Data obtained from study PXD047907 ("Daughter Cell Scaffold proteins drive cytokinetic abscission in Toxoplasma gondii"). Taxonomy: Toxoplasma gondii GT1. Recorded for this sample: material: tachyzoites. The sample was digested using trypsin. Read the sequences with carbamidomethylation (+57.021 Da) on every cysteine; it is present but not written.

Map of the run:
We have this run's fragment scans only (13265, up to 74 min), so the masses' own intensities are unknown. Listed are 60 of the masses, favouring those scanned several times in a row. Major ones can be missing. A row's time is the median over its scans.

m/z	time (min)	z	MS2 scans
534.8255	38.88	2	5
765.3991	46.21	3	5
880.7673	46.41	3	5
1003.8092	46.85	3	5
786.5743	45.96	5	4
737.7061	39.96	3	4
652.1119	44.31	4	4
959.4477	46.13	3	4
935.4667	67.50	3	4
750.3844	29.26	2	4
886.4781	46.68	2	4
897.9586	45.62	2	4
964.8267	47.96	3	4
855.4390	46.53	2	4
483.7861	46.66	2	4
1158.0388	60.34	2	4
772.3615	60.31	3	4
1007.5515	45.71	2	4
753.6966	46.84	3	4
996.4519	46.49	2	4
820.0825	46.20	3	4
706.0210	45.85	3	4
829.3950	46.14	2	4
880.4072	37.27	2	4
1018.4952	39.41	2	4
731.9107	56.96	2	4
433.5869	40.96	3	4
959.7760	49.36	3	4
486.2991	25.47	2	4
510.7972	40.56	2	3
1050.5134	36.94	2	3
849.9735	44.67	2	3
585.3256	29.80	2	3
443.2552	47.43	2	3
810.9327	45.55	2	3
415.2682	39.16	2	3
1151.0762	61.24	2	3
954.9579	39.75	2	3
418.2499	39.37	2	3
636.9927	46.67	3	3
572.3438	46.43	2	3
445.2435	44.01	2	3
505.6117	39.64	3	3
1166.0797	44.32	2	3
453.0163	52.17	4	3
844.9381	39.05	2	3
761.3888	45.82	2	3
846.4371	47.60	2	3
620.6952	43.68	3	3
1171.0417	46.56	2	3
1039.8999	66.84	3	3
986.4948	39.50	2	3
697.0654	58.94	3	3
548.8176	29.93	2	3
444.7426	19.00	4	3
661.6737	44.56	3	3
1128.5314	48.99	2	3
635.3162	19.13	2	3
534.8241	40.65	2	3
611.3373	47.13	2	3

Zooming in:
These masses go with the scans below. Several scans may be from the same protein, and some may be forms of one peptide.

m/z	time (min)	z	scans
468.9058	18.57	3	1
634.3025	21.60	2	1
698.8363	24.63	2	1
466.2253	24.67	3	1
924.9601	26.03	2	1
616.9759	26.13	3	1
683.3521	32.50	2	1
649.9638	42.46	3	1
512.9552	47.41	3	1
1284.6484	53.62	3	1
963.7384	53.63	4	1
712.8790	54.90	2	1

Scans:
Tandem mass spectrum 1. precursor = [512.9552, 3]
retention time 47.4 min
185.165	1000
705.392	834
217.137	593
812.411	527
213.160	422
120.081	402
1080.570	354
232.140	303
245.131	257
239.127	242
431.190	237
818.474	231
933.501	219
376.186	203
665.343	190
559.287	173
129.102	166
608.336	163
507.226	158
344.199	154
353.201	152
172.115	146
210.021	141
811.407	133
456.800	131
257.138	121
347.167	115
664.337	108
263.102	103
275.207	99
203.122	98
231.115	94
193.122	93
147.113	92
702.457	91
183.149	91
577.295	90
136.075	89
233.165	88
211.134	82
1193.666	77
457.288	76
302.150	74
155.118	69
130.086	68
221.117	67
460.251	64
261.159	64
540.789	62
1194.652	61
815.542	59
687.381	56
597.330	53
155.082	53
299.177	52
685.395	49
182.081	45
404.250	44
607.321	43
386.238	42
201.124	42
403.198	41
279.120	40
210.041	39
Call: IVMLFDLPGFEKK (prob. 0.99)
Source protein: Heat shock protein HSP21 (TGGT1_312600, S7UTP6)
Marked peaks: 120.081 immonium F | 129.102 y(1)-H2O | 130.086 y(1)-NH3 | 147.113 y(1) | 155.082 internal PG | 185.165 a(2) | 203.122 internal VM-CO | 213.160 b(2) | 217.137 internal ML-CO | 231.115 internal VM | 233.165 internal LF-CO | 245.131 internal ML | 261.159 internal LF | 263.102 internal FD | 275.207 y(2) | 302.150 internal PGF | 344.199 b(3) | 353.201 y(6)^2 | 376.186 internal LFD | 386.238 y(3)-H2O | 404.250 y(3) | 431.190 internal PGFE | 457.288 b(4) | 507.226 internal MLFD | 540.789 y(9)^2 | 559.287 internal PGFEK | 597.330 y(10)^2 | 608.336 y(5) | 687.381 y(6)-H2O | 705.392 y(6) | 818.474 y(7) | 933.501 y(8) | 1080.570 y(9)

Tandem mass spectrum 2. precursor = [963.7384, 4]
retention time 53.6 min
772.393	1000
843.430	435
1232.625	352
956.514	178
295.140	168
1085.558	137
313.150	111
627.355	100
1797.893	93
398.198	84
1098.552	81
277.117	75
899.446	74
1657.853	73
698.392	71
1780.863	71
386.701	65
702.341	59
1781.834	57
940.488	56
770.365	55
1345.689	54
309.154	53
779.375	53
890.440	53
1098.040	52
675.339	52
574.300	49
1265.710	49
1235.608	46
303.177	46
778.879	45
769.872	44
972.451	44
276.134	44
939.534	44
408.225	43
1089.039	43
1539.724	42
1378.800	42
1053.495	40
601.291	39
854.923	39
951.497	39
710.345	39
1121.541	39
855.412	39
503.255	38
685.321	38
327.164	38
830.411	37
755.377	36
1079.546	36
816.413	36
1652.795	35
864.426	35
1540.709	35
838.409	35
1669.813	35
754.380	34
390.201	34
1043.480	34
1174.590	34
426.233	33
Call: QFLDSQGSLWHSAVLGAPASAAPNTIFELAPTAAEAGR (prob. 0.90)
Source protein: Heat shock protein HSP21 (TGGT1_312600, S7UTP6)
Marked peaks: 276.134 b(2) | 277.117 internal FE | 295.140 internal PNT-H2O | 303.177 y(3) | 313.150 internal PNT | 327.164 internal APAS | 386.701 y(8)^2 | 390.201 internal IFE | 426.233 internal PNTI | 503.255 y(5) | 675.339 y(7) | 702.341 internal PNTIFE | 754.380 y(8)-H2O | 769.872 b(14)-H2O^2 | 770.365 b(14)-NH3^2 | 772.393 y(8) | 778.879 b(14)^2 | 779.375 b(14)^2 M+1 | 843.430 y(9) | 854.923 b(16)-H2O^2 | 855.412 b(16)-NH3^2 | 890.440 b(17)-H2O^2 | 899.446 b(17)^2 | 956.514 y(10) | 1085.558 y(11) | 1089.039 b(22)-H2O^2 | 1098.040 b(22)^2 | 1232.625 y(12) | 1539.724 b(14)-NH3 | 1652.795 b(15)-NH3 | 1657.853 y(16) | 1669.813 b(15) | 1780.863 b(17)-NH3 | 1797.893 b(17)

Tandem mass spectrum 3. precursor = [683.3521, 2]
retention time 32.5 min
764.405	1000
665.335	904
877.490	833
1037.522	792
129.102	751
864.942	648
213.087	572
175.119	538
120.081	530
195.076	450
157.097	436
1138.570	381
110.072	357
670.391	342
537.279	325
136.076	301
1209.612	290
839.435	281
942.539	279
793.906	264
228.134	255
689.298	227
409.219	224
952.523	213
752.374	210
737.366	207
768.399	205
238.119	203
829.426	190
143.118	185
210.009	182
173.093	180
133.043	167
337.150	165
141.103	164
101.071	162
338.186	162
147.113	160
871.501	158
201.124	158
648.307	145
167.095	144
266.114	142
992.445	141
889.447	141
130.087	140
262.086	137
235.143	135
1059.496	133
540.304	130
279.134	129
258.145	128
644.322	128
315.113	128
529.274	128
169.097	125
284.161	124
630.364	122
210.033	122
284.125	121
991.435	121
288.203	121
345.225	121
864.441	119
Call: GVATCLVQQAYR (prob. 0.99)
Source protein: Protein phosphatase 2C domain-containing protein (TGGT1_201520, A0A125YGU4)
Marked peaks: 101.071 immonium Q | 129.102 a(2) | 133.043 immonium C(cam) | 136.076 immonium Y | 157.097 b(2) | 173.093 internal AT | 175.119 y(1) | 228.134 b(3) | 262.086 internal TC | 338.186 y(2) | 409.219 y(3) | 537.279 y(4) | 648.307 y(5)-NH3 | 665.335 y(5) | 764.405 y(6) | 829.426 b(8) | 877.490 y(7) | 1037.522 y(8) | 1138.570 y(9) | 1209.612 y(10)

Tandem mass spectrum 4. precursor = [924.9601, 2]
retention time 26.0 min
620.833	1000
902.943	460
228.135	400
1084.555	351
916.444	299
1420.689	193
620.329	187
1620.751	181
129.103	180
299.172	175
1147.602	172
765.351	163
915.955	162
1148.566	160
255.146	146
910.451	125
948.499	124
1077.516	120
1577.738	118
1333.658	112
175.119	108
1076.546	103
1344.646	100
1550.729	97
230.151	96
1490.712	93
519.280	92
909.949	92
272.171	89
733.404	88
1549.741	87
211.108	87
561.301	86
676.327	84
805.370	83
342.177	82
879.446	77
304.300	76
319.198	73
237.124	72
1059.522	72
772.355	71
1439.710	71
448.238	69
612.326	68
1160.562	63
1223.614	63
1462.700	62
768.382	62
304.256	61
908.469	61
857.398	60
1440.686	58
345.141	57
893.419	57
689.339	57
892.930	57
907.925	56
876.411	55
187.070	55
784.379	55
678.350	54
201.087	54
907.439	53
Call: TYQTDRPLNACGISPR (prob. 0.90)
Source protein: Eukaryotic translation initiation factor 3 subunit I (TGGT1_289830, A0A125YIM0)
Marked peaks: 175.119 y(1) | 237.124 a(2) | 255.146 y(2)-NH3 | 272.171 y(2) | 342.177 y(3)-NH3 | 345.141 internal QTD | 612.326 y(11)-NH3^2 | 620.833 y(11)^2 | 678.350 y(12)^2 | 689.339 y(6) | 765.351 b(6) | 784.379 y(14)-NH3^2 | 857.398 y(8)-NH3 | 915.955 parent-H2O^2 | 916.444 parent-NH3^2 | 1084.555 y(10) | 1160.562 b(10) | 1439.710 y(13)-NH3 | 1490.712 b(13) | 1577.738 b(14)
Probably mixed in: VQAESGEAQNTLTAETKA, charge 2, m/z 924.46; its peaks: 228.135 b(2) | 299.172 b(3) | 319.198 y(3) | 448.238 y(4) | 519.280 y(5) | 620.329 y(6) | 733.404 y(7) | 948.499 y(9) | 1147.602 y(11) | 1333.658 y(13) | 1420.689 y(14) | 1549.741 y(15)

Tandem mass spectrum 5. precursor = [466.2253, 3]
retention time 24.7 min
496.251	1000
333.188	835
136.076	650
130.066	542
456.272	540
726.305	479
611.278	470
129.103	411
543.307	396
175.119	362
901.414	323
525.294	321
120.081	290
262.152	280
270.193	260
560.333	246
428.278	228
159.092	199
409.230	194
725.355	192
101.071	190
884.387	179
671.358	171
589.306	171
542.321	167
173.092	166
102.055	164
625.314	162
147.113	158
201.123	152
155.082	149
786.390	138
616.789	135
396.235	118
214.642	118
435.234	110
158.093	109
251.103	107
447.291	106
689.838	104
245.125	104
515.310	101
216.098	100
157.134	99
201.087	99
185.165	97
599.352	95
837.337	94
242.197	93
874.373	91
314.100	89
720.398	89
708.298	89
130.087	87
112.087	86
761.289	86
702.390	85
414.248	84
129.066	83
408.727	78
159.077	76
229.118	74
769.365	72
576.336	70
Call: RLWSQDDYASR (prob. 0.99)
Source protein: Eukaryotic translation initiation factor 3 subunit I (TGGT1_289830, A0A125YIM0)
Marked peaks: 101.071 immonium Q | 112.087 immonium R-NH3 | 136.076 immonium Y | 158.093 y(1)-NH3 | 159.077 internal AS | 159.092 immonium W | 175.119 y(1) | 216.098 internal SQ | 242.197 a(2) | 245.125 y(2)-NH3 | 262.152 y(2) | 270.193 b(2) | 333.188 y(3) | 428.278 a(3) | 456.272 b(3) | 496.251 y(4) | 515.310 a(4) | 525.294 b(4)-H2O | 543.307 b(4) | 611.278 y(5) | 671.358 b(5) | 708.298 y(6)-H2O | 726.305 y(6) | 769.365 b(6)-NH3 | 786.390 b(6) | 837.337 y(7)-NH3 | 884.387 b(7)-NH3 | 901.414 b(7)

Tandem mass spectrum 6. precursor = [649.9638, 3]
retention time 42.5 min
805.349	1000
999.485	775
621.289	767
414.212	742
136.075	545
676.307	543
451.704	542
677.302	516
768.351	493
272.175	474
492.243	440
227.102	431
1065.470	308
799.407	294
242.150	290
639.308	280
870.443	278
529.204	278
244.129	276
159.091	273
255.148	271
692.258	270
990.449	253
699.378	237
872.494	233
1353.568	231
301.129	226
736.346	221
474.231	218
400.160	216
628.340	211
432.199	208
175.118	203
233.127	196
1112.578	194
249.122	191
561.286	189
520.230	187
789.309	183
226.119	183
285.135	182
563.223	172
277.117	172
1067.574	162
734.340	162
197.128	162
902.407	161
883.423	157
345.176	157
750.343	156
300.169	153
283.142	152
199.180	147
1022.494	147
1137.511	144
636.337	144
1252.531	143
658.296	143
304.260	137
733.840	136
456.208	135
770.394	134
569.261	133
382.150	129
Call: IYHFDEPYFTDKFEP (prob. 0.99)
Source protein: Eukaryotic translation initiation factor 3 subunit I (TGGT1_289830, A0A125YIM0)
Marked peaks: 136.075 immonium Y | 227.102 y(2)-H2O | 345.176 internal TDK | 400.160 internal HFD | 414.212 b(3) | 451.704 b(7)^2 | 492.243 internal FTDK | 529.204 internal HFDE | 561.286 b(4) | 563.223 internal YHFD | 658.296 b(5)-H2O | 676.307 b(5) | 736.346 y(6) | 805.349 b(6) | 883.423 y(7) | 902.407 b(7) | 1065.470 b(8)

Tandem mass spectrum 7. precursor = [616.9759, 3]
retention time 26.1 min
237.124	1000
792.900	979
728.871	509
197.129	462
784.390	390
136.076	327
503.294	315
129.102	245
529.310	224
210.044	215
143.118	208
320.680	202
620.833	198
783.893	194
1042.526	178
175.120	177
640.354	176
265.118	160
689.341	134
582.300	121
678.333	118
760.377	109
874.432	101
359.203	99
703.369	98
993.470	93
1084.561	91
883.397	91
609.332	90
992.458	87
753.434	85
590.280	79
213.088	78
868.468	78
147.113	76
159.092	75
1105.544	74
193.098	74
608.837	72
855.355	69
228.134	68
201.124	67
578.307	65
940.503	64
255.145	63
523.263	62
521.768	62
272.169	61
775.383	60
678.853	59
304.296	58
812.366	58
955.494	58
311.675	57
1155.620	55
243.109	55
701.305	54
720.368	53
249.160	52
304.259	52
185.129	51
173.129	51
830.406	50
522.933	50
Same neutral mass as scan 4, in a different charge state and at about the same time. The peaks in common include that scan's y(1), y(2), y(6), y(10) and y(11)^2.
Call: TYQTDRPLNACGISPR (prob. 0.99)
Source protein: Eukaryotic translation initiation factor 3 subunit I (TGGT1_289830, A0A125YIM0)
Marked peaks: 136.076 immonium Y | 173.129 internal IS-CO | 175.120 y(1) | 201.124 internal IS | 228.134 y(4)-NH3^2 | 237.124 a(2) | 255.145 y(2)-NH3 | 265.118 b(2) | 272.169 y(2) | 359.203 y(3) | 529.310 y(5) | 620.833 y(11)^2 | 689.341 y(6) | 720.368 y(13)-NH3^2 | 728.871 y(13)^2 | 760.377 y(7) | 783.893 y(14)-H2O^2 | 784.390 y(14)-NH3^2 | 792.900 y(14)^2 | 874.432 y(8) | 1084.561 y(10)

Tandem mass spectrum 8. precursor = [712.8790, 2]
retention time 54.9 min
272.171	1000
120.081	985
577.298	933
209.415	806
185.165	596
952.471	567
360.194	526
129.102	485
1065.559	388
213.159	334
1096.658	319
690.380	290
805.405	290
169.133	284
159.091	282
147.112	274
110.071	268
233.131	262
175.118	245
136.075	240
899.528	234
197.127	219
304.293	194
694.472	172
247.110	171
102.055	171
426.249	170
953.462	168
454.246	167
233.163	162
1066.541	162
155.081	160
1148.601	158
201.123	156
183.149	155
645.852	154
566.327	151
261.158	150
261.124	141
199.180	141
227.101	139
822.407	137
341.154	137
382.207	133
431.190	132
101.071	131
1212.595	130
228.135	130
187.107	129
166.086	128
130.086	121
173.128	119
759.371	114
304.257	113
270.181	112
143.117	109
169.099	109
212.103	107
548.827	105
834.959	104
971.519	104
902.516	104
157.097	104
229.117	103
Call: IVM(ox)LFDLPGFEK (prob. 0.99)
Source protein: Heat shock protein HSP21 (TGGT1_312600, S7UTP6)
Marked peaks: 102.055 immonium E | 120.081 immonium F | 129.102 y(1)-H2O | 130.086 y(1)-NH3 | 147.112 y(1) | 185.165 a(2) | 213.159 b(2) | 360.194 b(3) | 431.190 internal PGFE | 577.298 y(5) | 690.380 y(6) | 805.405 y(7) | 952.471 y(8) | 1065.559 y(9) | 1148.601 y(10)-CH4SO | 1212.595 y(10)

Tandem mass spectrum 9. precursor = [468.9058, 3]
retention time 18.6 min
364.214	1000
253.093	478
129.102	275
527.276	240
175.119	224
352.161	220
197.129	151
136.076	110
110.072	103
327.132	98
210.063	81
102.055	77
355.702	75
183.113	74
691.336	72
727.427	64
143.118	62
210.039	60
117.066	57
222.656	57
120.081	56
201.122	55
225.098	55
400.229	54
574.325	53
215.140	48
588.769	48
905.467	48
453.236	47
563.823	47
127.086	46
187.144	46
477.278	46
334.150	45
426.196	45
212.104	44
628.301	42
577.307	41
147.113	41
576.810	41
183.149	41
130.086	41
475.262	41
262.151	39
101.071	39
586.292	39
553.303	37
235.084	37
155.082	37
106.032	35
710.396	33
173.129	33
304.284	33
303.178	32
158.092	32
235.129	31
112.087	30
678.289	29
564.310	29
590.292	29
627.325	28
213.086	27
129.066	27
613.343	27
Call: DHVPNDPGELRR (prob. 0.90)
Source protein: Protein phosphatase 2C domain-containing protein (TGGT1_201520, A0A125YGU4)
Marked peaks: 102.055 immonium E | 110.072 immonium H | 112.087 immonium R-NH3 | 127.086 internal PG-CO | 155.082 internal PG | 158.092 y(1)-NH3 | 175.119 y(1) | 197.129 internal VP | 212.104 internal PN | 213.086 internal DP | 222.656 y(3)^2 | 225.098 a(2) | 235.084 b(2)-H2O | 253.093 b(2) | 327.132 internal PND | 334.150 b(3)-H2O | 352.161 b(3) | 355.702 y(6)-NH3^2 | 364.214 y(6)^2 | 426.196 internal VPND | 527.276 y(9)^2 | 576.810 y(10)^2 | 577.307 y(10)^2 M+1 | 613.343 y(5)-NH3 | 678.289 b(6) | 710.396 y(6)-NH3 | 727.427 y(6)

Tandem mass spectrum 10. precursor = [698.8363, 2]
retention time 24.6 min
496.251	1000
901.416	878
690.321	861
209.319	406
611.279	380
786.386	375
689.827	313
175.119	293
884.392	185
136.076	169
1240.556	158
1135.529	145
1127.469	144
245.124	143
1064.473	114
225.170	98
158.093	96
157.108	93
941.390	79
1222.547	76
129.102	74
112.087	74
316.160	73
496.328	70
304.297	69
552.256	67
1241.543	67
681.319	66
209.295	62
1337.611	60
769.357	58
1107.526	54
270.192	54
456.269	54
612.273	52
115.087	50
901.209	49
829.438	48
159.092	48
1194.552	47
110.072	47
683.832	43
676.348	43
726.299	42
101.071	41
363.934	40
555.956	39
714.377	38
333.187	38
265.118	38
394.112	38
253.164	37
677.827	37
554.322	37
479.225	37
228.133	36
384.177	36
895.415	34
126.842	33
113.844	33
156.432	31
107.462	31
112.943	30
The same neutral mass as scan 5, in a different charge state and at about the same time. Shared peaks include scan 5's b(3), b(6), b(7), y(1), y(3), y(4), y(5) and y(6).
Call: RLWSQDDYASR (prob. 0.99)
Source protein: Eukaryotic translation initiation factor 3 subunit I (TGGT1_289830, A0A125YIM0)
Marked peaks: 101.071 immonium Q | 112.087 immonium R-NH3 | 136.076 immonium Y | 157.108 y(1)-H2O | 158.093 y(1)-NH3 | 159.092 immonium W | 175.119 y(1) | 245.124 y(2)-NH3 | 253.164 b(2)-NH3 | 270.192 b(2) | 316.160 y(3)-NH3 | 333.187 y(3) | 456.269 b(3) | 479.225 y(4)-NH3 | 496.251 y(4) | 611.279 y(5) | 612.273 y(10)-NH3^2 | 689.827 parent-H2O^2 | 690.321 parent-NH3^2 | 726.299 y(6) | 769.357 b(6)-NH3 | 786.386 b(6) | 884.392 b(7)-NH3 | 901.416 b(7) | 941.390 y(8) | 1064.473 b(8) | 1107.526 a(9) | 1127.469 y(9) | 1135.529 b(9) | 1194.552 a(10) | 1222.547 b(10) | 1240.556 y(10)

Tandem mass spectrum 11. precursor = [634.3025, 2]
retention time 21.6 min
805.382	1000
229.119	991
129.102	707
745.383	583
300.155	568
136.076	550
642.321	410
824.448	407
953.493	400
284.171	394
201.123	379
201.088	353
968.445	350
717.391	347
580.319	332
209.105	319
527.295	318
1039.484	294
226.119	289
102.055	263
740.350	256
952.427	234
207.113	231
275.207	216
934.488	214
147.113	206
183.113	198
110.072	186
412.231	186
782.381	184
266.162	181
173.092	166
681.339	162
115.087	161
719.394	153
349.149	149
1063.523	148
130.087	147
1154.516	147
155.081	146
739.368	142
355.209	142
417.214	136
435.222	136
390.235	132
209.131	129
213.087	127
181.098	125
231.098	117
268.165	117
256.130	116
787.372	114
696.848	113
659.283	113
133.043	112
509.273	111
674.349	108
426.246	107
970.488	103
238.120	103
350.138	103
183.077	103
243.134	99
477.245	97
Call: LDAYYDTAAHK (prob. 0.99)
Source protein: Heat shock protein HSP21 (TGGT1_312600, S7UTP6)
Marked peaks: 110.072 immonium H | 129.102 y(1)-H2O | 130.087 y(1)-NH3 | 136.076 immonium Y | 147.113 y(1) | 155.081 internal TA-H2O | 173.092 internal TA | 201.123 a(2) | 209.105 internal AH | 229.119 b(2) | 266.162 y(2)-H2O | 284.171 y(2) | 300.155 b(3) | 355.209 y(3) | 426.246 y(4) | 527.295 y(5) | 642.321 y(6) | 787.372 y(7)-H2O | 805.382 y(7) | 968.445 y(8) | 1039.484 y(9) | 1154.516 y(10)

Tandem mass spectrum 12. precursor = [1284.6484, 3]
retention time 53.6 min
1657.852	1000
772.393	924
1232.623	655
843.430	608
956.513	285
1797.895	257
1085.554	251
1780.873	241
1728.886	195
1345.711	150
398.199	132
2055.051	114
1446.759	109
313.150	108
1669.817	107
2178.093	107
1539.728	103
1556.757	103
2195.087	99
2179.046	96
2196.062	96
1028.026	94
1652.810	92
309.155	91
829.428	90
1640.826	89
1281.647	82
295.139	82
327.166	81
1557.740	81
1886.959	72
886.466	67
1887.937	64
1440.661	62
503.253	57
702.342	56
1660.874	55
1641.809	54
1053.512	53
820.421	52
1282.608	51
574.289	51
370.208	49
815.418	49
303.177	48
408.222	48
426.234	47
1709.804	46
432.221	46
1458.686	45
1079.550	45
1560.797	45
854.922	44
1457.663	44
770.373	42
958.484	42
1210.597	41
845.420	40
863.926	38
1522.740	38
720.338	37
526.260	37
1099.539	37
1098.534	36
Same neutral mass as scan 2, at another charge and at about the same time. The peaks in common include that scan's y(3), y(5), y(8), y(9), y(10), y(11), y(12) and y(16).
Call: QFLDSQGSLWHSAVLGAPASAAPNTIFELAPTAAEAGR (prob. 0.99)
Source protein: Heat shock protein HSP21 (TGGT1_312600, S7UTP6)
Marked peaks: 295.139 internal PNT-H2O | 303.177 y(3) | 313.150 internal PNT | 327.166 internal APAS | 426.234 internal PNTI | 432.221 y(4) | 503.253 y(5) | 574.289 y(6) | 702.342 internal PNTIFE | 720.338 b(13)-H2O^2 | 770.373 b(14)-NH3^2 | 772.393 y(8) | 820.421 y(16)-H2O^2 | 829.428 y(16)^2 | 843.430 y(9) | 854.922 b(16)-H2O^2 | 863.926 b(16)^2 | 956.513 y(10) | 1028.026 y(21)^2 | 1053.512 b(21)-H2O^2 | 1085.554 y(11) | 1232.623 y(12) | 1345.711 y(13) | 1440.661 b(13)-NH3 | 1446.759 y(14) | 1457.663 b(13) | 1539.728 b(14)-NH3 | 1556.757 b(14) | 1560.797 y(15) | 1640.826 y(16)-NH3 | 1652.810 b(15)-NH3 | 1657.852 y(16) | 1669.817 b(15) | 1709.804 b(16)-NH3 | 1728.886 y(17) | 1780.873 b(17)-NH3 | 1797.895 b(17) | 1886.959 y(19) | 2055.051 y(21) | 2195.087 b(22)

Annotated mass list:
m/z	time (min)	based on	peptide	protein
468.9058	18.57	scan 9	DHVPNDPGELRR	Protein phosphatase 2C domain-containing protein (A0A125YGU4)
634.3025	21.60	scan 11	LDAYYDTAAHK	Heat shock protein HSP21 (S7UTP6)
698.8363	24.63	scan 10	RLWSQDDYASR	Eukaryotic translation initiation factor 3 subunit I (A0A125YIM0)
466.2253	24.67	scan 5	RLWSQDDYASR	Eukaryotic translation initiation factor 3 subunit I (A0A125YIM0)
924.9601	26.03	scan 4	TYQTDRPLNACGISPR	Eukaryotic translation initiation factor 3 subunit I (A0A125YIM0)
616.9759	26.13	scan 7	TYQTDRPLNACGISPR	Eukaryotic translation initiation factor 3 subunit I (A0A125YIM0)
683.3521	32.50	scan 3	GVATCLVQQAYR	Protein phosphatase 2C domain-containing protein (A0A125YGU4)
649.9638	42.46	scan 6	IYHFDEPYFTDKFEP	Eukaryotic translation initiation factor 3 subunit I (A0A125YIM0)
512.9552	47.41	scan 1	IVMLFDLPGFEKK	Heat shock protein HSP21 (S7UTP6)
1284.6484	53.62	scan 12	QFLDSQGSLWHSAVLGAPASAAPNTIFELAPTAAEAGR	Heat shock protein HSP21 (S7UTP6)
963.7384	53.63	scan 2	QFLDSQGSLWHSAVLGAPASAAPNTIFELAPTAAEAGR	Heat shock protein HSP21 (S7UTP6)
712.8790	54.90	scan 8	IVM(ox)LFDLPGFEK	Heat shock protein HSP21 (S7UTP6)

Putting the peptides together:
- Scans 1, 2, 8, 11 and 12: 4 peptides of Heat shock protein HSP21 (TGGT1_312600, S7UTP6). These scans cover residues 40-77 and 85-108 of its 195 residues.
- Scans 3 and 9: 2 peptides of Protein phosphatase 2C domain-containing protein (TGGT1_201520, A0A125YGU4). These scans cover residues 59-70 and 160-171 of its 232 residues.
- Scans 4, 5, 6, 7 and 10: 3 peptides of Eukaryotic translation initiation factor 3 subunit I (TGGT1_289830, A0A125YIM0). These scans cover residues 140-150, 227-242 and 321-335 of its 335 residues.